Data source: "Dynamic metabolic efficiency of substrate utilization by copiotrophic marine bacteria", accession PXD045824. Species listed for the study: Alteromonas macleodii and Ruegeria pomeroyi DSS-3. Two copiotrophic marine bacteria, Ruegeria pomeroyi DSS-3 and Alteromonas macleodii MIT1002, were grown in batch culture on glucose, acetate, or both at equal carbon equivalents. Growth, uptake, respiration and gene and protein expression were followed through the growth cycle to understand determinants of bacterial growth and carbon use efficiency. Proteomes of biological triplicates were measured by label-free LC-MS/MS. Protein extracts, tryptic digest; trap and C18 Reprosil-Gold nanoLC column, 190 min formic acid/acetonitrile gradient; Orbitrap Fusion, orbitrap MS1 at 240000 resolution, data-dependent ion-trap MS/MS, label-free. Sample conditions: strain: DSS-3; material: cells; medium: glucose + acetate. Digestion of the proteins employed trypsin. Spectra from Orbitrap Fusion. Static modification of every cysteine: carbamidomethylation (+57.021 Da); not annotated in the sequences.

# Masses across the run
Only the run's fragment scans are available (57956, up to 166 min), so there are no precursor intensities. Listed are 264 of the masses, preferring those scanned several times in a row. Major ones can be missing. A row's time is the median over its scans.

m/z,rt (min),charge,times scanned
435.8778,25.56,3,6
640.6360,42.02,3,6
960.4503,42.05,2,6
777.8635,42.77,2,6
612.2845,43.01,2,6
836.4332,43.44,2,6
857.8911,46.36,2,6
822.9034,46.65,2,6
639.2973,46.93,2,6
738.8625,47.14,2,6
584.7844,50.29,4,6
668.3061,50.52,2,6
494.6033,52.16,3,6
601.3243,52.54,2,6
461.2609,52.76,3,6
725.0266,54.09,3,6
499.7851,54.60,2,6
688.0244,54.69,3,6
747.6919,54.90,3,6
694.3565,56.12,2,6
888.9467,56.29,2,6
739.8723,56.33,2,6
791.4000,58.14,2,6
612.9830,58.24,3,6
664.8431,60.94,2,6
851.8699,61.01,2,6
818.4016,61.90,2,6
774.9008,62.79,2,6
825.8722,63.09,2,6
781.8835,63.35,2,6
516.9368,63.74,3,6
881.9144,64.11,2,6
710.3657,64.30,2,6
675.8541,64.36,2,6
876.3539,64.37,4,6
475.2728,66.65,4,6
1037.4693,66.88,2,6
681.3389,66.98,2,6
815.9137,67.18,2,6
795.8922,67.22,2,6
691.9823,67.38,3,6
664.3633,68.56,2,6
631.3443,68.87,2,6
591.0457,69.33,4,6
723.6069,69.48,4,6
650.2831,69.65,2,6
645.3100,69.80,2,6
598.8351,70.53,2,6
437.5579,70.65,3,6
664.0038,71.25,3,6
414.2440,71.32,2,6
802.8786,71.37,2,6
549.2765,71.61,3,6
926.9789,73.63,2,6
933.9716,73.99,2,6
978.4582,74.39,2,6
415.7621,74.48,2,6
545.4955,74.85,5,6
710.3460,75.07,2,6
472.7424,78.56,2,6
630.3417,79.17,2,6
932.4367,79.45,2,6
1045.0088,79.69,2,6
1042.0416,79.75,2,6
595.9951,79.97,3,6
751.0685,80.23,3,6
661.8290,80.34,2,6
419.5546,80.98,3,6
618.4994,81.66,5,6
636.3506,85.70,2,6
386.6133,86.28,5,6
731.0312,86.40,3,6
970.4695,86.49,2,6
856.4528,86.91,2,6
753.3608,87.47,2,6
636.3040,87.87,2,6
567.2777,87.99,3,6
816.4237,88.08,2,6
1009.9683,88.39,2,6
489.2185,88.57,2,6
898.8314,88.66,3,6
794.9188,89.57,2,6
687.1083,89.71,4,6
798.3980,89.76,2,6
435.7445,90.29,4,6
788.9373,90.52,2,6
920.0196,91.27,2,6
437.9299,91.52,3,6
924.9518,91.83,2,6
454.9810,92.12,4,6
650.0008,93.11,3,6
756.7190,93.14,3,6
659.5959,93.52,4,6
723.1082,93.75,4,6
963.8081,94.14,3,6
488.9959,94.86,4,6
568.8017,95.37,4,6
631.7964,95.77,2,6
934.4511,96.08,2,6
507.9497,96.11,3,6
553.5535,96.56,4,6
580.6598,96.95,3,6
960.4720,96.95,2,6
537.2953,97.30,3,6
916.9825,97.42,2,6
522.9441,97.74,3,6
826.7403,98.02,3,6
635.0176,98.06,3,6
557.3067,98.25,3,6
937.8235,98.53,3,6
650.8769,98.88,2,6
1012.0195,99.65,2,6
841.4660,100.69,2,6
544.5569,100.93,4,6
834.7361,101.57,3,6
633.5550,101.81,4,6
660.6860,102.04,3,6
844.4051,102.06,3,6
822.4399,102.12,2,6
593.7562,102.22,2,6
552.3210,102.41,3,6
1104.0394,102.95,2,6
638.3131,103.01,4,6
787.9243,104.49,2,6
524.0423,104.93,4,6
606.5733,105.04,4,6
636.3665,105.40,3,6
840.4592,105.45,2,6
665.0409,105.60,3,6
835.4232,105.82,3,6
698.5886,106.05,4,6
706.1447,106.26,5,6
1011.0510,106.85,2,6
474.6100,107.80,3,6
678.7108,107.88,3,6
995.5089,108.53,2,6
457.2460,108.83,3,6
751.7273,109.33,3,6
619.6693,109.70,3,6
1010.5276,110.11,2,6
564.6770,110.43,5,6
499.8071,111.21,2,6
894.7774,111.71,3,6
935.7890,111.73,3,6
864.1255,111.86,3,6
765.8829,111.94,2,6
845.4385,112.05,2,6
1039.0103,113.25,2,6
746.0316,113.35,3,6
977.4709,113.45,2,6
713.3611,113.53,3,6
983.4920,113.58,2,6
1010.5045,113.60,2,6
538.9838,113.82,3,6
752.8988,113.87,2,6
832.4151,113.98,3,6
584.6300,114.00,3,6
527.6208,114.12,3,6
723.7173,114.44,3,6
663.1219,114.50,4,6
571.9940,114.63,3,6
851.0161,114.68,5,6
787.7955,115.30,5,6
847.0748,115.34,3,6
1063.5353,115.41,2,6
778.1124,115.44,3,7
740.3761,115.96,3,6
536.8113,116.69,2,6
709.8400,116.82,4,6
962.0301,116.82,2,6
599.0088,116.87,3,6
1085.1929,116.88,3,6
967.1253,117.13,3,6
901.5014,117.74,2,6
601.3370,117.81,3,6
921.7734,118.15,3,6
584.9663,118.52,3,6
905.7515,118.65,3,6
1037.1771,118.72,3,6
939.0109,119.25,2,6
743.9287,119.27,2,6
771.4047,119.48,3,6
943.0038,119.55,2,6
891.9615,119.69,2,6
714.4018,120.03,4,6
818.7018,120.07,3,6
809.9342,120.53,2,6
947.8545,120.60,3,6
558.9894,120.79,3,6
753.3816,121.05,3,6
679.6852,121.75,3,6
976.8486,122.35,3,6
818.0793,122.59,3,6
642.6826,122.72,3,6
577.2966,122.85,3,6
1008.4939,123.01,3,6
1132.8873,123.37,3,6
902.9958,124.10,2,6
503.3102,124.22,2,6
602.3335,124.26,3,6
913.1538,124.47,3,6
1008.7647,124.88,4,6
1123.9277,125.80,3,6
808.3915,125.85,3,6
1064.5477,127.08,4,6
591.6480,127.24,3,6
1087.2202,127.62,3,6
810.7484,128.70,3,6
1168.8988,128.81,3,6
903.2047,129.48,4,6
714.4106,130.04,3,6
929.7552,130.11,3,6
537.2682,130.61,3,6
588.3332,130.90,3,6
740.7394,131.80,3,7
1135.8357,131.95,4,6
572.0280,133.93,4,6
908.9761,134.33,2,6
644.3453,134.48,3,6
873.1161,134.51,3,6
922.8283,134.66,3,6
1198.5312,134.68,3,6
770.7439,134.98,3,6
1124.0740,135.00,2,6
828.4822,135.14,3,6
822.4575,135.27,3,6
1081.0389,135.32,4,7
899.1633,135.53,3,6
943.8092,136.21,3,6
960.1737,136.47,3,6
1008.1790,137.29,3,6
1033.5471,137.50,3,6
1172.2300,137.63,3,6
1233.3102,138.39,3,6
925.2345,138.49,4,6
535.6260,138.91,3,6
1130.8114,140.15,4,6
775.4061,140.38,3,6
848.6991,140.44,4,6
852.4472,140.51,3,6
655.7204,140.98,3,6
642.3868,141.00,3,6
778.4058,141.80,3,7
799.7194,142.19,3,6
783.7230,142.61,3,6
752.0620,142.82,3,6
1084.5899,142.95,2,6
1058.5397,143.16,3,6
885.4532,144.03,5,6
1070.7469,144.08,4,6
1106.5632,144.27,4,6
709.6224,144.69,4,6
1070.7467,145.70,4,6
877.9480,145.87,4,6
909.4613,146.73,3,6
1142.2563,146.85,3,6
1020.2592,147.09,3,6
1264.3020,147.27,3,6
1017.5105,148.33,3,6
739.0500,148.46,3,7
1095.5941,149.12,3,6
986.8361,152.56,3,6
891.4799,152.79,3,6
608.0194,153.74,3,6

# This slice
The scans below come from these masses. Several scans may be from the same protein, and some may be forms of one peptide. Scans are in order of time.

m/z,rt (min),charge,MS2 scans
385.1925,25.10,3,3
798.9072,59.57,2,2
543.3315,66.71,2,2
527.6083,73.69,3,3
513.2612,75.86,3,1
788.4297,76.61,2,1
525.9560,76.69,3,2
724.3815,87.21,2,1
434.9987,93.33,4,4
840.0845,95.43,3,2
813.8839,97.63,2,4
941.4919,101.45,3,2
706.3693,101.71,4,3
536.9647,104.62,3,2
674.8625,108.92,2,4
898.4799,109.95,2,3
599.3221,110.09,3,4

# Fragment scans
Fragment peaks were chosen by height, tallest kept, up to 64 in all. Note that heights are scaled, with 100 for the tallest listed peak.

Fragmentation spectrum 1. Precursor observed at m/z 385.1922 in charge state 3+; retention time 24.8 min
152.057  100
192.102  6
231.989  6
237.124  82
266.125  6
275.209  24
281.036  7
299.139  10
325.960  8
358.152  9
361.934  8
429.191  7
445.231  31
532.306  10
Rank 1: TYYGHAADKK
Confidence: 0.90
From: Small ribosomal subunit protein uS19 (rpsS, Q5LW58)
Ions assigned: 275.21 is y2 +KK, 532.31 is y5 +AAD, 445.23 is y8^2 +YGH, 237.12 is a2, 266.13 is internal GHA, 358.15 is internal YGH, 429.19 is internal YGHA

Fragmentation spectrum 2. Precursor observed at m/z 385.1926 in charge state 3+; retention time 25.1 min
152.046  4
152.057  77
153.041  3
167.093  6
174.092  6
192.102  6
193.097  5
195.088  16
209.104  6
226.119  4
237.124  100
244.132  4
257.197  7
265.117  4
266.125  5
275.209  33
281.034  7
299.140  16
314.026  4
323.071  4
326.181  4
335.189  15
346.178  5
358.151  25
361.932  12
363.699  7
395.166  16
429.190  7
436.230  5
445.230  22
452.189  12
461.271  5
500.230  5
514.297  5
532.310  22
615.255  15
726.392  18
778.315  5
Same precursor as scan 1 and at about the same time. The peaks in common include that scan's y2, y5 and y8^2.
Rank 1: TYYGHAADKK
Confidence: 0.99
From: Small ribosomal subunit protein uS19 (rpsS, Q5LW58)
Ions assigned: 275.21 is y2 +KK, 461.27 is y4 +AD, 532.31 is y5 +A, 335.19 is y6^2 +H, 726.39 is y7 +G, 363.70 is y7^2, 445.23 is y8^2 +Y, 265.12 is b2 +TY, 257.20 is y2-H2O, 514.30 is y5-H2O, 326.18 is y6-H2O^2, 436.23 is y8-H2O^2, 237.12 is a2, 167.09 is internal GH-CO, 195.09 is internal GH, 209.10 is internal HA, 244.13 is internal DK, 266.13 is internal GHA, 358.15 is internal YGH, 395.17 is internal HAAD, 429.19 is internal YGHA

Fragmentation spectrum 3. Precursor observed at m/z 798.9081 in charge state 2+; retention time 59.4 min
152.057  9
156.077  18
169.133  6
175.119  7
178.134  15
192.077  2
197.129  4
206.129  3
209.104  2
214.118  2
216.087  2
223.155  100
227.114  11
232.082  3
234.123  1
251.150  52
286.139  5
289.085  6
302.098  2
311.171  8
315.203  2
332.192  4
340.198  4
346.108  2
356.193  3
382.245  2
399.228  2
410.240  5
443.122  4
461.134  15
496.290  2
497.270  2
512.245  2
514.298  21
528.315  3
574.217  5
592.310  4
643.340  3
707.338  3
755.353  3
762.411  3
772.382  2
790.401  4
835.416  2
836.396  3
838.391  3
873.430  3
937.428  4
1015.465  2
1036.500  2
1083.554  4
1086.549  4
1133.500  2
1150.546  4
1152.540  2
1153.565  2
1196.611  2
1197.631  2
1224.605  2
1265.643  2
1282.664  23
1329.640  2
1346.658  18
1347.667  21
Rank 1: HIPVNVTEDM(ox)IGQK
Confidence: 0.99
From: Small ribosomal subunit protein uS19 (rpsS, Q5LW58)
Ions assigned: 332.19 is y3 +GQK, 592.31 is y5 +M(ox)I, 707.34 is y6 +D, 836.40 is y7 +E, 937.43 is y8 +T, 1036.50 is y9 +V, 1150.55 is y10 +N, 1346.66 is y12 +PV, 251.15 is b2 +HI, 1152.54 is b10, 1265.64 is b11 +I, 528.32 is y5-CH4SO, 643.34 is y6-CH4SO, 772.38 is y7-CH4SO, 1133.50 is y10-NH3, 1282.66 is y12-CH4SO, 1329.64 is y12-NH3, 873.43 is b8-NH3, 223.16 is a2, 790.40 is precursor-NH3^2, 169.13 is internal PV-CO, 197.13 is internal PV, 214.12 is internal VN, 311.17 is internal PVN, 410.24 is internal PVNV, 1347.67 is y12 13C

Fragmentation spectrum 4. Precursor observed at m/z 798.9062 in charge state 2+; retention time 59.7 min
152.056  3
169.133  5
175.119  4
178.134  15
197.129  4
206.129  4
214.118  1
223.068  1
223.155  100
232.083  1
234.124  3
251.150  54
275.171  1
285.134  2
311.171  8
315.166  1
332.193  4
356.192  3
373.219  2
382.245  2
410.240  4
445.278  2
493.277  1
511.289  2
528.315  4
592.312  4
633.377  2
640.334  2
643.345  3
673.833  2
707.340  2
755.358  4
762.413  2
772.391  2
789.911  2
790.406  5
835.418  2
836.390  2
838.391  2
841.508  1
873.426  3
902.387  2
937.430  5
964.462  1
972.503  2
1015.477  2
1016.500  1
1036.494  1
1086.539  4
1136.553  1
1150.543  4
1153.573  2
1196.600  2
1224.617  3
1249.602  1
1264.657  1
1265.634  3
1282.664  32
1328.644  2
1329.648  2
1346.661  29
Same precursor as scan 3 and at about the same time. Shared peaks include that scan's y3, y5, y6, y7, y8, y9, y10 and y12.
Rank 1: HIPVNVTEDM(ox)IGQK
Confidence: 0.99
From: Small ribosomal subunit protein uS19 (rpsS, Q5LW58)
Ions assigned: 275.17 is y2 +QK, 332.19 is y3 +G, 445.28 is y4 +I, 592.31 is y5 +M(ox), 707.34 is y6 +D, 836.39 is y7 +E, 937.43 is y8 +T, 1036.49 is y9 +V, 1150.54 is y10 +N, 1249.60 is y11 +V, 1346.66 is y12 +P, 673.83 is y12^2, 251.15 is b2 +HI, 315.17 is y3-NH3, 528.32 is y5-CH4SO, 643.35 is y6-CH4SO, 873.43 is y8-CH4SO, 972.50 is y9-CH4SO, 1086.54 is y10-CH4SO, 1282.66 is y12-CH4SO, 1328.64 is y12-H2O, 223.16 is a2, 169.13 is internal PV-CO, 197.13 is internal PV, 214.12 is internal VN, 311.17 is internal PVN, 410.24 is internal PVNV, 511.29 is internal PVNVT, 640.33 is internal PVNVTE, 1329.65 is y12-H2O 13C

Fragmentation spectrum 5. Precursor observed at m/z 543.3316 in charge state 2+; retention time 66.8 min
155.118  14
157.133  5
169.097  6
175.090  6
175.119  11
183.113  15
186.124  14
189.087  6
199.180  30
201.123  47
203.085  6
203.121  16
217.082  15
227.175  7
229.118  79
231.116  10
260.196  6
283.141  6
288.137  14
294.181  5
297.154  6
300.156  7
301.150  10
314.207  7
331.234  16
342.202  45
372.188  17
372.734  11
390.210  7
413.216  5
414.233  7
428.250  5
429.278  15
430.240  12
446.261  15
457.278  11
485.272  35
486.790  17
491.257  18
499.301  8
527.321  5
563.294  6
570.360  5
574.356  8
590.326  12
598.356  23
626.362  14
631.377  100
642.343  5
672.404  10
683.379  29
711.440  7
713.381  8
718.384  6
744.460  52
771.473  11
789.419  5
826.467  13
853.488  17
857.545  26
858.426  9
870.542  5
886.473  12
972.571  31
Rank 1: IDLIGKDAIK
Confidence: 0.99
From: Cobaltochelatase subunit CobS (SPO2853, Q5LPJ5)
Ions assigned: 260.20 is y2 +IK, 331.23 is y3 +A, 446.26 is y4 +D, 574.36 is y5 +K, 631.38 is y6 +G, 744.46 is y7 +I, 372.73 is y7^2, 857.55 is y8 +L, 429.28 is y8^2, 972.57 is y9 +D, 486.79 is y9^2, 229.12 is b2 +ID, 342.20 is b3 +L, 826.47 is b8, 428.25 is y4-H2O, 201.12 is a2, 314.21 is a3, 186.12 is internal GK, 199.18 is internal LI-CO, 227.18 is internal LI, 300.16 is internal DAI, 301.15 is internal GKD, 372.19 is internal GKDA, 414.23 is internal IGKD
Another precursor seems to contribute: AMAEAGITPAQVTGTGR (3+, m/z 544.28): 175.12 is y1, 203.09 is b2, 390.21 is y4, 491.26 is y5, 590.33 is y6, 718.38 is y7, 789.42 is y8, 886.47 is y9

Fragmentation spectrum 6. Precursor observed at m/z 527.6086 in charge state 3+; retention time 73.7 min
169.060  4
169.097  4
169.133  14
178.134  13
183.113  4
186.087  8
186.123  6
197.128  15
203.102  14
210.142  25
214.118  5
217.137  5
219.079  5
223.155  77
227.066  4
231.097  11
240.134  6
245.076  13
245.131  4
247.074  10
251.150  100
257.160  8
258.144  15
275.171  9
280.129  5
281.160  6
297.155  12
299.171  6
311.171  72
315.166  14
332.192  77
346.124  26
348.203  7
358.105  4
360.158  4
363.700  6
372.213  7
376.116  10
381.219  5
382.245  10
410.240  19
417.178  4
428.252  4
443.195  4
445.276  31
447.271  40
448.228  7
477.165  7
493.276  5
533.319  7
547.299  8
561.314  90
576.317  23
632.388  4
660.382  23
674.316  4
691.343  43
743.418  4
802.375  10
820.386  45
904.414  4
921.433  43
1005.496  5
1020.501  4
Against scan 4, the neutral mass is about 15.99 Da lighter. Shared peaks include scan 4's b2, y2, y3 and y4. Moved by the same mass: scan 4's y5 to 576.32, y6 to 691.34, y7 to 820.39, y8 to 921.43, y9 to 1020.50.
Rank 1: HIPVNVTEDMIGQK
Confidence: 0.99
From: Small ribosomal subunit protein uS19 (rpsS, Q5LW58)
Ions assigned: 275.17 is y2 +QK, 332.19 is y3 +G, 445.28 is y4 +I, 576.32 is y5 +M, 691.34 is y6 +D, 820.39 is y7 +E, 921.43 is y8 +T, 1020.50 is y9 +V, 251.15 is b2 +HI, 348.20 is b3 +P, 447.27 is b4 +V, 561.31 is b5 +N, 281.16 is b5^2, 660.38 is b6 +V, 381.22 is b7^2 +T, 1005.50 is b9 +ED, 257.16 is y2-H2O, 258.14 is y2-NH3, 315.17 is y3-NH3, 428.25 is y4-NH3, 674.32 is y6-NH3, 802.38 is y7-H2O, 904.41 is y8-NH3, 743.42 is b7-H2O, 372.21 is b7-H2O^2, 223.16 is a2, 533.32 is a5, 632.39 is a6, 169.13 is internal PV-CO, 186.09 is internal GQ, 186.12 is internal VN-CO, 197.13 is internal PV, 203.10 is internal TE-CO, 214.12 is internal VN, 217.14 is internal MI-CO, 219.08 is internal DM-CO, 227.07 is internal ED-H2O, 231.10 is internal TE, 245.08 is internal ED, 245.13 is internal MI, 247.07 is internal DM, 299.17 is internal IGQ, 311.17 is internal PVN, 346.12 is internal TED, 358.11 is internal EDM-H2O, 360.16 is internal DMI, 376.12 is internal EDM, 410.24 is internal PVNV, 417.18 is internal DMIG, 477.17 is internal TEDM

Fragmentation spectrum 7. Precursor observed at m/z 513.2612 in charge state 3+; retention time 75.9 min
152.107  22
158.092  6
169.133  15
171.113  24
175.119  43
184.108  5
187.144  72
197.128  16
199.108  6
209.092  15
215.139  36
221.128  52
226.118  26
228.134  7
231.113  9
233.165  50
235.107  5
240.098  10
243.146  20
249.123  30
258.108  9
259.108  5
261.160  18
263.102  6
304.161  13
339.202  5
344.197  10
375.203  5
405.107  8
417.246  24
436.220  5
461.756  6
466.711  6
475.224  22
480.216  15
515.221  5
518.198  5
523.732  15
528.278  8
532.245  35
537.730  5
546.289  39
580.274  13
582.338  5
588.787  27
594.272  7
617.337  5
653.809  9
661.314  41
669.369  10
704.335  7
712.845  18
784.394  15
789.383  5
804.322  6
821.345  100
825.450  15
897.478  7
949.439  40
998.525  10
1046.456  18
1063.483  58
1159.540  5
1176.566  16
Rank 1: LTFLNKCDELER
Confidence: 0.99
From: Cobaltochelatase subunit CobS (SPO2853, Q5LPJ5)
Ions assigned: 175.12 is y1 +R, 304.16 is y2 +E, 417.25 is y3 +L, 546.29 is y4 +E, 661.31 is y5 +D, 821.35 is y6 +C, 949.44 is y7 +K, 475.22 is y7^2, 1063.48 is y8 +N, 532.25 is y8^2, 1176.57 is y9 +L, 588.79 is y9^2, 712.85 is y11^2 +TF, 215.14 is b2 +LT, 158.09 is y1-NH3, 528.28 is y4-H2O, 804.32 is y6-NH3, 466.71 is y7-NH3^2, 1046.46 is y8-NH3, 523.73 is y8-NH3^2, 1159.54 is y9-NH3, 580.27 is y9-NH3^2, 653.81 is y10-NH3^2, 704.34 is y11-NH3^2, 197.13 is b2-H2O, 344.20 is b3-H2O, 187.14 is a2, 221.13 is internal TF-CO, 228.13 is internal LN, 231.11 is internal TF-H2O, 233.17 is internal FL-CO, 243.15 is internal NK, 249.12 is internal TF, 261.16 is internal FL, 375.20 is internal FLN, 405.11 is internal CDE

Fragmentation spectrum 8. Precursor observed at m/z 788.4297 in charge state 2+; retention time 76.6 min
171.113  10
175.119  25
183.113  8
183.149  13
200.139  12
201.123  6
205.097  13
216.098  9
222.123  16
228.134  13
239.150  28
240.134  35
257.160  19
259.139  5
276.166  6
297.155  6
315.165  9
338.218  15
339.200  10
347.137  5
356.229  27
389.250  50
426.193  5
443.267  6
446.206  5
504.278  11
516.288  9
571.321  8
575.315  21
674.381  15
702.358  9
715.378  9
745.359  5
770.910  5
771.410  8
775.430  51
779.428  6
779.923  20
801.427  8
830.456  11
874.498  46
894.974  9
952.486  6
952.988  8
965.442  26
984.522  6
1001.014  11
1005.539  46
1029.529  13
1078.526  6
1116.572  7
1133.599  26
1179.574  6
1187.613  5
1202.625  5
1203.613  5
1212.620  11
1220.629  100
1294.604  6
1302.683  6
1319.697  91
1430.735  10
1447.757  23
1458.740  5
Rank 1: KQVSQMVTVADLTR
Confidence: 0.99
From: Cobaltochelatase subunit CobS (SPO2853, Q5LPJ5)
Ions assigned: 175.12 is y1 +R, 276.17 is y2 +T, 389.25 is y3 +L, 504.28 is y4 +D, 575.32 is y5 +A, 674.38 is y6 +V, 775.43 is y7 +T, 874.50 is y8 +V, 1005.54 is y9 +M, 1133.60 is y10 +Q, 1220.63 is y11 +S, 1319.70 is y12 +V, 1447.76 is y13 +Q, 257.16 is b2 +KQ, 356.23 is b3 +V, 571.32 is b5 +SQ, 702.36 is b6 +M, 801.43 is b7 +V, 1187.61 is b11, 259.14 is y2-NH3, 1116.57 is y10-NH3, 1202.63 is y11-H2O, 1203.61 is y11-NH3, 1430.74 is y13-NH3, 715.38 is y13-H2O^2, 239.15 is b2-H2O, 240.13 is b2-NH3, 338.22 is b3-H2O, 339.20 is b3-NH3, 984.52 is b9-NH3, 779.43 is precursor-H2O^2, 779.92 is precursor-NH3^2, 183.11 is internal VT-H2O, 200.14 is internal QV-CO, 201.12 is internal VT, 216.10 is internal SQ, 228.13 is internal QV, 297.16 is internal QVS-H2O, 315.17 is internal QVS, 347.14 is internal SQM, 446.21 is internal VSQM
Another precursor seems to contribute: VALDTIGYNDAGNVR (2+, m/z 789.40): 171.11 is b2, 516.29 is y5, 745.36 is y7, 965.44 is y9, 1078.53 is y10, 1179.57 is y11, 1294.60 is y12

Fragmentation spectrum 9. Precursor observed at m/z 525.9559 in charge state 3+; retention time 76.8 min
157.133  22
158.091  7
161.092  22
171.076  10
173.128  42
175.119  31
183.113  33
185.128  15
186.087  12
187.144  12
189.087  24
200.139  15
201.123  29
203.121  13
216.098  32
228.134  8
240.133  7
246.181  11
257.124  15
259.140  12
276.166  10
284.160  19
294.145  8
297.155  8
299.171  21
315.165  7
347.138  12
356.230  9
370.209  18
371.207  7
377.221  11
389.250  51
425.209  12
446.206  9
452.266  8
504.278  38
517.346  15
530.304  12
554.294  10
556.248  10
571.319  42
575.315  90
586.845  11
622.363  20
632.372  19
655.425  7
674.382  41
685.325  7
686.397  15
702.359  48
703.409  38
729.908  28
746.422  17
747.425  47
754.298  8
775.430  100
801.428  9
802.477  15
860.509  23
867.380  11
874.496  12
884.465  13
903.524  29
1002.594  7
The same neutral mass as scan 8, in a different charge state and at about the same time. The peaks in common include scan 8's y1, y2, y3, y4, y5, y6, y7 and y8.
Rank 1: KQVSQMVTVADLTR
Confidence: 0.99
From: Cobaltochelatase subunit CobS (SPO2853, Q5LPJ5)
Ions assigned: 175.12 is y1 +R, 276.17 is y2 +T, 389.25 is y3 +L, 504.28 is y4 +D, 575.32 is y5 +A, 674.38 is y6 +V, 775.43 is y7 +T, 874.50 is y8 +V, 356.23 is b3 +KQV, 571.32 is b5 +SQ, 702.36 is b6 +M, 801.43 is b7 +V, 158.09 is y1-NH3, 259.14 is y2-NH3, 240.13 is b2-NH3, 554.29 is b5-NH3, 884.47 is b8-H2O, 173.13 is internal VT-CO, 183.11 is internal VT-H2O, 200.14 is internal QV-CO, 201.12 is internal VT, 216.10 is internal SQ, 228.13 is internal QV, 297.16 is internal QVS-H2O, 315.17 is internal QVS, 347.14 is internal SQM, 446.21 is internal VSQM

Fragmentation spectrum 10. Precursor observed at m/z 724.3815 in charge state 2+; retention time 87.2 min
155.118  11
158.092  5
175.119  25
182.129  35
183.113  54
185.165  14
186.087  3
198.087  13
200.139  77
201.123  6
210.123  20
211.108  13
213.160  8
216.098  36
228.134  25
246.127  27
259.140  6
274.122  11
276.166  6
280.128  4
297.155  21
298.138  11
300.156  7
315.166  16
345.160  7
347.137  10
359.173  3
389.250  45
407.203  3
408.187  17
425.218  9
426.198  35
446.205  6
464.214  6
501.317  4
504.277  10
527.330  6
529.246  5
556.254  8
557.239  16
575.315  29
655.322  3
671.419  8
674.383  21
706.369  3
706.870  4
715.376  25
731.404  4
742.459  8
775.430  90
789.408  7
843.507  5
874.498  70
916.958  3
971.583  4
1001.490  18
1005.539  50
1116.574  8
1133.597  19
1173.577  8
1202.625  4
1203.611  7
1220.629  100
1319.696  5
Compared with scan 8, the neutral mass is about 128.10 Da lighter. The peaks in common include that scan's y5, y6, y7, y8, y9, y10, y11 and y12. Shifted by that mass: that scan's b3 to 228.13 (b2 here).
Rank 1: QVSQMVTVADLTR
Confidence: 0.99
From: Cobaltochelatase subunit CobS (SPO2853, Q5LPJ5)
Ions assigned: 175.12 is y1 +R, 276.17 is y2 +T, 389.25 is y3 +L, 504.28 is y4 +D, 575.32 is y5 +A, 674.38 is y6 +V, 775.43 is y7 +T, 874.50 is y8 +V, 1005.54 is y9 +M, 1133.60 is y10 +Q, 1220.63 is y11 +S, 1319.70 is y12 +V, 228.13 is b2 +QV, 315.17 is b3 +S, 158.09 is y1-NH3, 259.14 is y2-NH3, 1116.57 is y10-NH3, 1202.63 is y11-H2O, 1203.61 is y11-NH3, 210.12 is b2-H2O, 211.11 is b2-NH3, 297.16 is b3-H2O, 298.14 is b3-NH3, 425.22 is b4-H2O, 426.20 is b4-NH3, 556.25 is b5-H2O, 557.24 is b5-NH3, 655.32 is b6-H2O, 200.14 is a2, 715.38 is precursor-H2O^2, 183.11 is internal VT-H2O, 198.09 is internal SQ-H2O, 201.12 is internal VT, 216.10 is internal SQ, 300.16 is internal ADL, 347.14 is internal SQM, 359.17 is internal QMV
Another precursor seems to contribute: CIATPDMMPVVGR (2+, m/z 723.85): 274.12 is b2, 345.16 is b3, 446.21 is b4, 527.33 is y5, 789.41 is y7, 1001.49 is y9, 1173.58 is y11

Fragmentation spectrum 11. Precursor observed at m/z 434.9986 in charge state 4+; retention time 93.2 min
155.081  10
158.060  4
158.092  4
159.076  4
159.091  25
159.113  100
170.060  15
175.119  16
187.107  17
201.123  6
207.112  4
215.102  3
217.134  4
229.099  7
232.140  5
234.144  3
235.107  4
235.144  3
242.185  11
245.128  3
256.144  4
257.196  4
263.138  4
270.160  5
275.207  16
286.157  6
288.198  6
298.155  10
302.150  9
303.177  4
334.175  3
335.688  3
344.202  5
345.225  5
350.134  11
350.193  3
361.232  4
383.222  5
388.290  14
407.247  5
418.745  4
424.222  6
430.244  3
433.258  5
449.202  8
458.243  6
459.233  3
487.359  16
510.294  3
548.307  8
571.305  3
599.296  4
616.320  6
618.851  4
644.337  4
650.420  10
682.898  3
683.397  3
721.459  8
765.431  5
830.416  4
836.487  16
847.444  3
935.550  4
Rank 1: SVWKGPFVDAYVLKK
Confidence: 0.99
From: Small ribosomal subunit protein uS19 (rpsS, Q5LW58)
Ions assigned: 275.21 is y2 +KK, 388.29 is y3 +L, 487.36 is y4 +V, 650.42 is y5 +Y, 721.46 is y6 +A, 361.23 is y6^2, 836.49 is y7 +D, 418.75 is y7^2, 935.55 is y8 +V, 618.85 is y11^2 +GPF, 682.90 is y12^2 +K, 187.11 is b2 +SV, 257.20 is y2-H2O, 159.11 is a2, 155.08 is internal GP, 207.11 is internal AY-CO, 215.10 is internal VD, 217.13 is internal PF-CO, 235.11 is internal AY, 235.14 is internal YV-CO, 242.19 is internal LK, 245.13 is internal PF, 263.14 is internal YV, 302.15 is internal GPF, 334.18 is internal AYV, 350.13 is internal DAY, 430.24 is internal KGPF, 449.20 is internal VDAY, 159.09 is imm. W, 683.40 is y12^2 13C

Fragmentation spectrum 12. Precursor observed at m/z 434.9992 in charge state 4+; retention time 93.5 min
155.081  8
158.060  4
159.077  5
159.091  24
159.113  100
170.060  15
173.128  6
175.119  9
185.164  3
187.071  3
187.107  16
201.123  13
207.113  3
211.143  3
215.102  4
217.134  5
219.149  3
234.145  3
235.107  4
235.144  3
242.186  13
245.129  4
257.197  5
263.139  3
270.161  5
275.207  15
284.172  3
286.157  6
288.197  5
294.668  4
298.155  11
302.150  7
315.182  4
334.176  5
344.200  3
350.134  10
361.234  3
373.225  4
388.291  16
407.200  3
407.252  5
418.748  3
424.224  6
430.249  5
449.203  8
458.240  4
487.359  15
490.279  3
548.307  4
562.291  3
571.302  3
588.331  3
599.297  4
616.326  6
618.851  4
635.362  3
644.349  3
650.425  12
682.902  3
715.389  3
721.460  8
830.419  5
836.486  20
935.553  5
Same precursor as scan 11 and at about the same time. Shared peaks include scan 11's y5, y6, y6^2, y7, y7^2, y8, y11^2 and y12^2.
Rank 1: SVWKGPFVDAYVLKK
Confidence: 0.99
From: Small ribosomal subunit protein uS19 (rpsS, Q5LW58)
Ions assigned: 275.21 is y2 +KK, 388.29 is y3 +L, 487.36 is y4 +V, 650.43 is y5 +Y, 721.46 is y6 +A, 361.23 is y6^2, 836.49 is y7 +D, 418.75 is y7^2, 935.55 is y8 +V, 618.85 is y11^2 +GPF, 682.90 is y12^2 +K, 187.11 is b2 +SV, 257.20 is y2-H2O, 159.11 is a2, 155.08 is internal GP, 159.08 is internal DA-CO, 187.07 is internal DA, 207.11 is internal AY-CO, 215.10 is internal VD, 217.13 is internal PF-CO, 235.11 is internal AY, 235.14 is internal YV-CO, 242.19 is internal LK, 245.13 is internal PF, 263.14 is internal YV, 286.16 is internal VW, 302.15 is internal GPF, 315.18 is internal WK, 334.18 is internal AYV, 350.13 is internal DAY, 449.20 is internal VDAY, 159.09 is imm. W

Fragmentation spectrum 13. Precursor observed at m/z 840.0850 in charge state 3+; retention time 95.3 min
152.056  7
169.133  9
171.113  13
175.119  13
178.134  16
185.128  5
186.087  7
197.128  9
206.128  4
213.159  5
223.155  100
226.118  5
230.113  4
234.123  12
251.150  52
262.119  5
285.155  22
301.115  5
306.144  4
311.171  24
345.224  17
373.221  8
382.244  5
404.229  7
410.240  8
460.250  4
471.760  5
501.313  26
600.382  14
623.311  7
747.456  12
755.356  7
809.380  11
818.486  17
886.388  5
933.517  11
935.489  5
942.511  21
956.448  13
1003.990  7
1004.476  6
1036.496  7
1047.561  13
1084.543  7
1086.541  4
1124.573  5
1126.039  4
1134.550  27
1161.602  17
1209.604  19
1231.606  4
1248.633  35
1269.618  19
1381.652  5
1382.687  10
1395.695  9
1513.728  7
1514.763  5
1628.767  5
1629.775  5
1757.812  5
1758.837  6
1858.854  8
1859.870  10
Relative to scan 6, this peptide measures about 937.43 Da heavier. The peaks in common include scan 6's b2. Shifted by that mass: that scan's y3 to 1269.62 (y11 here), y4 to 1382.69 (y12 here), y5 to 1513.73 (y13 here), y6 to 1628.77 (y14 here), y7 to 1757.81 (y15 here).
Rank 1: HIPVNVTEDMIGQKFGEYSPTR
Confidence: 0.99
From: Small ribosomal subunit protein uS19 (rpsS, Q5LW58)
Ions assigned: 175.12 is y1 +R, 373.22 is y3 +PT, 460.25 is y4 +S, 623.31 is y5 +Y, 809.38 is y7 +GE, 956.45 is y8 +F, 1084.54 is y9 +K, 1269.62 is y11 +GQ, 1382.69 is y12 +I, 1513.73 is y13 +M, 1628.77 is y14 +D, 1757.81 is y15 +E, 1858.85 is y16 +T, 1036.50 is y18^2 +NV, 1134.55 is y20^2 +PV, 251.15 is b2 +HI, 1126.04 is y20-NH3^2, 1231.61 is b11-H2O, 223.16 is a2, 169.13 is internal PV-CO, 186.09 is internal GQ, 197.13 is internal PV, 311.17 is internal PVN, 404.23 is internal QKF, 410.24 is internal PVNV, 1629.78 is y14 13C, 1859.87 is y16 13C
Another precursor seems to contribute: VANFSNNDAFVGVGLR (2+, m/z 840.42): 171.11 is b2, 285.16 is b3, 345.22 is y3, 501.31 is y5, 600.38 is y6, 818.49 is y8, 933.52 is y9, 1047.56 is y10, 1161.60 is y11, 1248.63 is y12, 1395.70 is y13

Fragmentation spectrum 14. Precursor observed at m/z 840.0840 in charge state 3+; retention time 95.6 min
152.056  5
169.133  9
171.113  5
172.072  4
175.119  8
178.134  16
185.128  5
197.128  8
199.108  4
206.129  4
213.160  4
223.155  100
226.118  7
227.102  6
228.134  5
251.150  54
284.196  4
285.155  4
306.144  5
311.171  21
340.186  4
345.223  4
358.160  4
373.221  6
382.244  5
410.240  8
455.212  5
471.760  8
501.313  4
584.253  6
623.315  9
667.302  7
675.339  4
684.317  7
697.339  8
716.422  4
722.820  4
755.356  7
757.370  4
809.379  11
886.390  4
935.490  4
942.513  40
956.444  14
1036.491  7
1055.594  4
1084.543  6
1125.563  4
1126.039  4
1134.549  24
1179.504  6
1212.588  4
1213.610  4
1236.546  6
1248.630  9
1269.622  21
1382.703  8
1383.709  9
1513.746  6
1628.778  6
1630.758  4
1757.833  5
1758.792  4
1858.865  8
The same precursor as scan 13 and at about the same time. Recurring here: that scan's y9, y11, y12, y13, y14, y16, y18^2 and y20^2.
Rank 1: HIPVNVTEDMIGQKFGEYSPTR
Confidence: 0.99
From: Small ribosomal subunit protein uS19 (rpsS, Q5LW58)
Ions assigned: 175.12 is y1 +R, 373.22 is y3 +PT, 623.32 is y5 +YS, 809.38 is y7 +GE, 956.44 is y8 +F, 1084.54 is y9 +K, 1269.62 is y11 +GQ, 1382.70 is y12 +I, 1513.75 is y13 +M, 757.37 is y13^2, 1628.78 is y14 +D, 1858.87 is y16 +TE, 1036.49 is y18^2 +NV, 1134.55 is y20^2 +PV, 251.15 is b2 +HI, 1126.04 is y20-NH3^2, 223.16 is a2, 169.13 is internal PV-CO, 171.11 is internal IG, 197.13 is internal PV, 199.11 is internal PT, 311.17 is internal PVN, 410.24 is internal PVNV, 1383.71 is y12 13C
Another precursor seems to contribute: GNNGGQRPPEGDGPQIPEIDELVK (3+, m/z 839.41): 172.07 is b2, 684.32 is b7, 716.42 is y6, 942.51 is y8, 1055.59 is y9

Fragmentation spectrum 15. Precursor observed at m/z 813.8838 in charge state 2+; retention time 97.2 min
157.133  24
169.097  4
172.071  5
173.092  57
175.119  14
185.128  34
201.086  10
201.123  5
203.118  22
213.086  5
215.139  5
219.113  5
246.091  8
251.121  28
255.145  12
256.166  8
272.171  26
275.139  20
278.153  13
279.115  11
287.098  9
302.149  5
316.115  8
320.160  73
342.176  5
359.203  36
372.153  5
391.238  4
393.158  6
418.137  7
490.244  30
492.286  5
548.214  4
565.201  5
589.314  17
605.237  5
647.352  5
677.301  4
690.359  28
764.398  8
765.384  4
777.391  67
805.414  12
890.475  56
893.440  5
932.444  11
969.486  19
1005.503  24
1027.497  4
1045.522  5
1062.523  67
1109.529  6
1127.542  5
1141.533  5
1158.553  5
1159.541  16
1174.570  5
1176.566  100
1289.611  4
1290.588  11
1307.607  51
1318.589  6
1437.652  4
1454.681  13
Rank 1: TAFMNGDLSTVMSPR
Confidence: 0.99
From: Cobaltochelatase subunit CobS (SPO2853, Q5LPJ5)
Ions assigned: 175.12 is y1 +R, 272.17 is y2 +P, 359.20 is y3 +S, 490.24 is y4 +M, 589.31 is y5 +V, 690.36 is y6 +T, 777.39 is y7 +S, 890.48 is y8 +L, 1005.50 is y9 +D, 1062.52 is y10 +G, 1176.57 is y11 +N, 1307.61 is y12 +M, 1454.68 is y13 +F, 173.09 is b2 +TA, 320.16 is b3 +F, 255.15 is y2-NH3, 342.18 is y3-NH3, 1158.55 is y11-H2O, 1159.54 is y11-NH3, 1290.59 is y12-NH3, 1437.65 is y13-NH3, 302.15 is b3-H2O, 548.21 is b5-NH3, 605.24 is b6-NH3, 172.07 is internal NG, 201.12 is internal LS, 219.11 is internal AF, 246.09 is internal MN, 251.12 is internal FM-CO, 279.12 is internal FM, 287.10 is internal NGD, 393.16 is internal FMN, 418.14 is internal MNGD
Another precursor seems to contribute: LAAEDPSFRVETDIESGQTIMK (3+, m/z 813.07): 185.13 is b2, 256.17 is b3, 278.15 is y2, 391.24 is y3, 492.29 is y4, 764.40 is y7, 893.44 is y8

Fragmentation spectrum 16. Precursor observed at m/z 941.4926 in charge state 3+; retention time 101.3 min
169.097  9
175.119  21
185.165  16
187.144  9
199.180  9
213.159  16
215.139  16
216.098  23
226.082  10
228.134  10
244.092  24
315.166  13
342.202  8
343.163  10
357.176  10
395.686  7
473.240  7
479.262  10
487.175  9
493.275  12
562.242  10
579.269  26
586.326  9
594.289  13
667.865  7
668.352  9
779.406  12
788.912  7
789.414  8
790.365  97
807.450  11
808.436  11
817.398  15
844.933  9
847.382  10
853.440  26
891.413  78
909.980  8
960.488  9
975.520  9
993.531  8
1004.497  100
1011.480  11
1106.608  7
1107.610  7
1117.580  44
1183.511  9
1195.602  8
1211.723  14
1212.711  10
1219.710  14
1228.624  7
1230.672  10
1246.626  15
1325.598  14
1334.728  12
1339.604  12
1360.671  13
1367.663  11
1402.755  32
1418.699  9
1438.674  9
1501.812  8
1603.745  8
Rank 1: VLEHDGKLTLLDQNEIITPNPCFR
Confidence: 0.99
From: Cobaltochelatase subunit CobS (SPO2853, Q5LPJ5)
Ions assigned: 175.12 is y1 +R, 579.27 is y4 +PCF, 790.37 is y6 +PN, 395.69 is y6^2, 891.41 is y7 +T, 1004.50 is y8 +I, 1117.58 is y9 +I, 1246.63 is y10 +E, 1360.67 is y11 +N, 1603.75 is y13 +DQ, 213.16 is b2 +VL, 342.20 is b3 +E, 479.26 is b4 +H, 594.29 is b5 +D, 779.41 is b7 +GK, 993.53 is b9 +LT, 1106.61 is b10 +L, 1219.71 is b11 +L, 1334.73 is b12 +D, 667.87 is b12^2, 788.91 is b14^2 +QN, 853.44 is b15^2 +E, 909.98 is b16^2 +I, 562.24 is y4-NH3, 1228.62 is y10-H2O, 975.52 is b9-H2O, 844.93 is b15-NH3^2, 185.17 is a2, 187.14 is internal LT-CO, 215.14 is internal LT, 216.10 is internal DQ-CO, 244.09 is internal DQ, 357.18 is internal LDQ, 487.18 is internal DQNE, 789.41 is b14^2 13C, 1107.61 is b10 13C

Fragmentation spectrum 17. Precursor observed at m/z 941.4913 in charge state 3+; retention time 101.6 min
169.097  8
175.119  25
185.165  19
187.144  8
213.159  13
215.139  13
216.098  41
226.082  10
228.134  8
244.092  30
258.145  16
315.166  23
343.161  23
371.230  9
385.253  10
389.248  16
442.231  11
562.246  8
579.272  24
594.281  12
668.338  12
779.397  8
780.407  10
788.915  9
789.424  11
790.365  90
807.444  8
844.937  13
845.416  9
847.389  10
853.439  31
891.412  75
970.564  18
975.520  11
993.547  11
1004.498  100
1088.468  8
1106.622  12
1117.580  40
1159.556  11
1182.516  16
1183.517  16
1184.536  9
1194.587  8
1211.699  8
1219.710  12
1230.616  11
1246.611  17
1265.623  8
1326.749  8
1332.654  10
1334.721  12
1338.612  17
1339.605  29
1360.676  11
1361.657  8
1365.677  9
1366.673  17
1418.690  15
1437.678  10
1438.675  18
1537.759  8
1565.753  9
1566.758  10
The same precursor as scan 16 and at about the same time. Shared peaks include scan 16's y1, y4, y6, y7, y8, y9, y10 and y11.
Rank 1: VLEHDGKLTLLDQNEIITPNPCFR
Confidence: 0.99
From: Cobaltochelatase subunit CobS (SPO2853, Q5LPJ5)
Ions assigned: 175.12 is y1 +R, 579.27 is y4 +PCF, 790.37 is y6 +PN, 891.41 is y7 +T, 1004.50 is y8 +I, 1117.58 is y9 +I, 1246.61 is y10 +E, 1360.68 is y11 +N, 213.16 is b2 +VL, 594.28 is b5 +EHD, 779.40 is b7 +GK, 993.55 is b9 +LT, 1106.62 is b10 +L, 1219.71 is b11 +L, 1334.72 is b12 +D, 788.92 is b14^2 +QN, 853.44 is b15^2 +E, 562.25 is y4-NH3, 975.52 is b9-H2O, 780.41 is b14-NH3^2, 844.94 is b15-NH3^2, 185.17 is a2, 187.14 is internal LT-CO, 215.14 is internal LT, 216.10 is internal DQ-CO, 244.09 is internal DQ

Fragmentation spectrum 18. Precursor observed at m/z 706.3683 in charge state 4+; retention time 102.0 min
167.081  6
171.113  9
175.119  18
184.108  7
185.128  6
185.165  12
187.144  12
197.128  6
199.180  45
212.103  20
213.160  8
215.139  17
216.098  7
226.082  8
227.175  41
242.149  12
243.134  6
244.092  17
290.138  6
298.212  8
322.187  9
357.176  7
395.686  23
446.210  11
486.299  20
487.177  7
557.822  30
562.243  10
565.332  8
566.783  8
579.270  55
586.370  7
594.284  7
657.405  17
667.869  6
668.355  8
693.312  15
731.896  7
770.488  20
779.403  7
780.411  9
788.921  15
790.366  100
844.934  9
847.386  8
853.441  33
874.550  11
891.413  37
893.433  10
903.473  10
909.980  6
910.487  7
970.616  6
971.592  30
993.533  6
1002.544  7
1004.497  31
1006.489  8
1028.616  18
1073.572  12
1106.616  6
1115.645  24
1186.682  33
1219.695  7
The same neutral mass as scan 17, in a different charge state and at about the same time. Shared peaks include that scan's b11, b14^2, b15^2, y1, y4, y6, y7 and y8.
Rank 1: VLEHDGKLTLLDQNEIITPNPCFR
Confidence: 0.99
From: Cobaltochelatase subunit CobS (SPO2853, Q5LPJ5)
Ions assigned: 175.12 is y1 +R, 322.19 is y2 +F, 579.27 is y4 +PC, 290.14 is y4^2, 693.31 is y5 +N, 790.37 is y6 +P, 395.69 is y6^2, 891.41 is y7 +T, 446.21 is y7^2, 1004.50 is y8 +I, 213.16 is b2 +VL, 594.28 is b5 +EHD, 779.40 is b7 +GK, 993.53 is b9 +LT, 1106.62 is b10 +L, 1219.70 is b11 +L, 667.87 is b12^2 +D, 731.90 is b13^2 +Q, 788.92 is b14^2 +N, 853.44 is b15^2 +E, 909.98 is b16^2 +I, 562.24 is y4-NH3, 780.41 is b14-NH3^2, 844.93 is b15-NH3^2, 185.17 is a2, 184.11 is internal PN-CO, 187.14 is internal LT-CO, 197.13 is internal LT-H2O, 199.18 is internal LL-CO, 212.10 is internal PN, 215.14 is internal LT, 216.10 is internal DQ-CO, 227.18 is internal LL, 243.13 is internal LE, 244.09 is internal DQ, 357.18 is internal LDQ, 487.18 is internal DQNE, 910.49 is b16^2 13C

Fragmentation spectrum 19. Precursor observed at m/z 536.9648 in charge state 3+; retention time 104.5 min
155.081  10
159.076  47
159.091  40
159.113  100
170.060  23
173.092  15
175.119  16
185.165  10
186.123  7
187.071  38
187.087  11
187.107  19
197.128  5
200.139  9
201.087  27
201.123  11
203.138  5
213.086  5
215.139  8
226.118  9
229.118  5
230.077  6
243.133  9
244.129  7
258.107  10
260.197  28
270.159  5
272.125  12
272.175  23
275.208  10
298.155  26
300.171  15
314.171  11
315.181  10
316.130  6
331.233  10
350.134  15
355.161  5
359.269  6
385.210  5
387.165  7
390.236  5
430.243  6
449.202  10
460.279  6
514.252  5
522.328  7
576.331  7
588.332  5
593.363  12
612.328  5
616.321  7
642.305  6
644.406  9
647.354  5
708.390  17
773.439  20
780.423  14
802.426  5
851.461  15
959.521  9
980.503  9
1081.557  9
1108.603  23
Against scan 11, this peptide measures about 128.09 Da lighter. Shared peaks include that scan's b2. Shifted by that mass: scan 11's y3 to 260.20 (y2 here), y4 to 359.27 (y3 here), y5 to 522.33 (y4 here), y6 to 593.36 (y5 here), y7 to 708.39 (y6 here).
Rank 1: SVWKGPFVDAYVLK
Confidence: 0.99
From: Small ribosomal subunit protein uS19 (rpsS, Q5LW58)
Ions assigned: 260.20 is y2 +LK, 359.27 is y3 +V, 522.33 is y4 +Y, 593.36 is y5 +A, 708.39 is y6 +D, 1108.60 is y10, 187.11 is b2 +SV, 802.43 is b7, 576.33 is y5-NH3, 159.11 is a2, 350.13 is internal DAY, 430.24 is internal KGPF, 449.20 is internal VDAY, 159.09 is imm. W
Another precursor seems to contribute: DAAEAATEAGFSVDKK (3+, m/z 537.26): 187.07 is b2, 258.11 is b3, 275.21 is y2, 390.24 is y3, 780.42 is y7, 851.46 is y8, 980.50 is y9, 1081.56 is y10

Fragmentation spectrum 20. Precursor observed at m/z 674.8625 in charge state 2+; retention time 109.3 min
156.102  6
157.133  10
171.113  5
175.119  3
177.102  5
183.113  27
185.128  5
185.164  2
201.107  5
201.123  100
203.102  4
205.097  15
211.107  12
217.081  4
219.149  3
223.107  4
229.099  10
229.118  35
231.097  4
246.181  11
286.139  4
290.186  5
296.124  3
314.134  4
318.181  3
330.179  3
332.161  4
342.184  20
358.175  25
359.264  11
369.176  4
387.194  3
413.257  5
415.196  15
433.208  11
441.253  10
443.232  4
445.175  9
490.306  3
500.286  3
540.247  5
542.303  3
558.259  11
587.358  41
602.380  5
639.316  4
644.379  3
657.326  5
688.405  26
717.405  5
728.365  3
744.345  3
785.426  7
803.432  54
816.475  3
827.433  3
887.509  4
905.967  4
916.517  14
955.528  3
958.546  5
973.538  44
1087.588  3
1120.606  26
Rank 1: EVFGIDTPMLVK
Confidence: 0.99
From: Cobaltochelatase subunit CobS (SPO2853, Q5LPJ5)
Ions assigned: 246.18 is y2 +VK, 359.26 is y3 +L, 490.31 is y4 +M, 587.36 is y5 +P, 688.41 is y6 +T, 803.43 is y7 +D, 916.52 is y8 +I, 973.54 is y9 +G, 1120.61 is y10 +F, 229.12 is b2 +EV, 433.21 is b4 +FG, 785.43 is y7-H2O, 955.53 is y9-H2O, 211.11 is b2-H2O, 358.18 is b3-H2O, 415.20 is b4-H2O, 201.12 is a2, 171.11 is internal GI, 177.10 is internal FG-CO, 201.11 is internal PM-CO, 205.10 is internal FG, 217.08 is internal DT, 229.10 is internal PM, 286.14 is internal GID, 296.12 is internal DTP-H2O, 314.13 is internal DTP, 318.18 is internal FGI, 342.18 is internal PML, 441.25 is internal PMLV, 443.23 is internal TPML, 445.18 is internal DTPM

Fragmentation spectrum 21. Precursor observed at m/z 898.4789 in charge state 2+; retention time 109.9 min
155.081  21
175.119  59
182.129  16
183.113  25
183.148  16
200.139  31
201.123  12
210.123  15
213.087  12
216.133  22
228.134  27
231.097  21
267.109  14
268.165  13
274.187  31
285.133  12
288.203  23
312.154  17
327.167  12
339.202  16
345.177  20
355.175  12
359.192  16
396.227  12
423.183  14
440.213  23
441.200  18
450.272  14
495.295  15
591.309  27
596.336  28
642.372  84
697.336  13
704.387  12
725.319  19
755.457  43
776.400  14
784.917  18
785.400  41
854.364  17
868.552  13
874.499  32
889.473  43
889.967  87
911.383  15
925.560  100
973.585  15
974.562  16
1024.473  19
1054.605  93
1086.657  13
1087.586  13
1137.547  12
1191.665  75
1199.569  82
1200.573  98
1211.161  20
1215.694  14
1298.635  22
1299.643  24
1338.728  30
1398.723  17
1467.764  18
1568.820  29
Rank 1: QVTEFHEGILPWALR
Confidence: 0.99
From: Cobaltochelatase subunit CobS (SPO2853, Q5LPJ5)
Ions assigned: 175.12 is y1 +R, 288.20 is y2 +L, 642.37 is y5 +PWA, 755.46 is y6 +L, 925.56 is y8 +GI, 1054.61 is y9 +E, 1191.67 is y10 +H, 596.34 is y10^2, 1338.73 is y11 +F, 1467.76 is y12 +E, 1568.82 is y13 +T, 784.92 is y13^2, 228.13 is b2 +QV, 776.40 is y13-NH3^2, 210.12 is b2-H2O, 312.15 is b3-NH3, 440.21 is b4-H2O, 441.20 is b4-NH3, 725.32 is b6-NH3, 854.36 is b7-NH3, 911.38 is b8-NH3, 1024.47 is b9-NH3, 1137.55 is b10-NH3, 200.14 is a2, 889.47 is precursor-H2O^2, 889.97 is precursor-NH3^2, 183.11 is internal VT-H2O, 201.12 is internal VT, 213.09 is internal TE-H2O, 231.10 is internal TE, 267.11 is internal HE, 285.13 is internal FH, 355.18 is internal PWA
Another precursor seems to contribute: GPLQVVPNPDEVMEIR (2+, m/z 896.97): 155.08 is b2, 268.17 is b3, 396.23 is b4, 495.30 is b5, 1199.57 is y10, 1298.64 is y11

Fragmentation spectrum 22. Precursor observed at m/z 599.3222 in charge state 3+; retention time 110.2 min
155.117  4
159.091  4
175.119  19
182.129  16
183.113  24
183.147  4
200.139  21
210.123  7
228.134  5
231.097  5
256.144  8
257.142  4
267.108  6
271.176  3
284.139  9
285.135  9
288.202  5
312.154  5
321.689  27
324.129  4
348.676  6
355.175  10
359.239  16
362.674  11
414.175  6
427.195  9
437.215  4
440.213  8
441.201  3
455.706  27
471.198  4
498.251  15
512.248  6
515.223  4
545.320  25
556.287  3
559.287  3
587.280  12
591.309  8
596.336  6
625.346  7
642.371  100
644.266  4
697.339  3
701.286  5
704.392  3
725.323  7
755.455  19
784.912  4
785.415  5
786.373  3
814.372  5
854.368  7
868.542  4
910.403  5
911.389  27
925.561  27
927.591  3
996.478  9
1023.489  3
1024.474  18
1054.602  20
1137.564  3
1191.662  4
The same neutral mass as scan 21, at another charge and at about the same time. Shared peaks include scan 21's y2, y5, y6, y8, y9, y10, y10^2 and y13^2.
Rank 1: QVTEFHEGILPWALR
Confidence: 0.99
From: Cobaltochelatase subunit CobS (SPO2853, Q5LPJ5)
Ions assigned: 175.12 is y1 +R, 288.20 is y2 +L, 359.24 is y3 +A, 545.32 is y4 +W, 642.37 is y5 +P, 321.69 is y5^2, 755.46 is y6 +L, 868.54 is y7 +I, 925.56 is y8 +G, 1054.60 is y9 +E, 1191.66 is y10 +H, 596.34 is y10^2, 784.91 is y13^2 +TEF, 228.13 is b2 +QV, 271.18 is y2-NH3, 625.35 is y5-NH3, 210.12 is b2-H2O, 312.15 is b3-NH3, 440.21 is b4-H2O, 441.20 is b4-NH3, 587.28 is b5-H2O, 725.32 is b6-NH3, 362.67 is b6-H2O^2, 854.37 is b7-NH3, 427.20 is b7-H2O^2, 910.40 is b8-H2O, 911.39 is b8-NH3, 455.71 is b8-H2O^2, 1023.49 is b9-H2O, 1024.47 is b9-NH3, 512.25 is b9-H2O^2, 1137.56 is b10-NH3, 200.14 is a2, 231.10 is internal TE, 256.14 is internal PW-CO, 257.14 is internal FH-CO, 267.11 is internal HE, 284.14 is internal PW, 285.14 is internal FH, 324.13 is internal HEG, 355.18 is internal PWA, 414.18 is internal EFH, 437.22 is internal HEGI, 471.20 is internal FHEG, 515.22 is internal TEFH, 159.09 is imm. W, 785.42 is y13^2 13C

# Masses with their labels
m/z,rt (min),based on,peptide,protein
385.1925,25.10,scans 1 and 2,TYYGHAADKK,rpsS
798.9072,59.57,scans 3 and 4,HIPVNVTEDM(ox)IGQK,rpsS
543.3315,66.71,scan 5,IDLIGKDAIK,Cobaltochelatase subunit CobS (Q5LPJ5)
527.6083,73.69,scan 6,HIPVNVTEDMIGQK,rpsS
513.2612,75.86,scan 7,LTFLNKCDELER,Cobaltochelatase subunit CobS (Q5LPJ5)
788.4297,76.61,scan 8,KQVSQMVTVADLTR,Cobaltochelatase subunit CobS (Q5LPJ5)
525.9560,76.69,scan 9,KQVSQMVTVADLTR,Cobaltochelatase subunit CobS (Q5LPJ5)
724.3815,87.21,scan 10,QVSQMVTVADLTR,Cobaltochelatase subunit CobS (Q5LPJ5)
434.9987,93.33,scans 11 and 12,SVWKGPFVDAYVLKK,rpsS
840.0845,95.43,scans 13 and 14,HIPVNVTEDMIGQKFGEYSPTR,rpsS
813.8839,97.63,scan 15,TAFMNGDLSTVMSPR,Cobaltochelatase subunit CobS (Q5LPJ5)
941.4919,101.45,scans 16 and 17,VLEHDGKLTLLDQNEIITPNPCFR,Cobaltochelatase subunit CobS (Q5LPJ5)
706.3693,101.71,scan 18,VLEHDGKLTLLDQNEIITPNPCFR,Cobaltochelatase subunit CobS (Q5LPJ5)
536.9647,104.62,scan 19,SVWKGPFVDAYVLK,rpsS
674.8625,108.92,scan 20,EVFGIDTPMLVK,Cobaltochelatase subunit CobS (Q5LPJ5)
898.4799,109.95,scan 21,QVTEFHEGILPWALR,Cobaltochelatase subunit CobS (Q5LPJ5)
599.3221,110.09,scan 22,QVTEFHEGILPWALR,Cobaltochelatase subunit CobS (Q5LPJ5)

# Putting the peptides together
- Scans 1, 2, 3, 4, 6, 11, 12, 13, 14 and 19: 5 peptides of Small ribosomal subunit protein uS19 (rpsS, Q5LW58). These scans cover residues 4-18 and 57-88 of its 92 residues.
- Scans 5, 7, 8, 9, 10, 15, 16, 17, 18, 20, 21 and 22: 8 peptides of Cobaltochelatase subunit CobS (SPO2853, Q5LPJ5). These scans cover residues 20-31, 104-113, 119-133, 157-180, 243-271 and 292-303 of its 328 residues.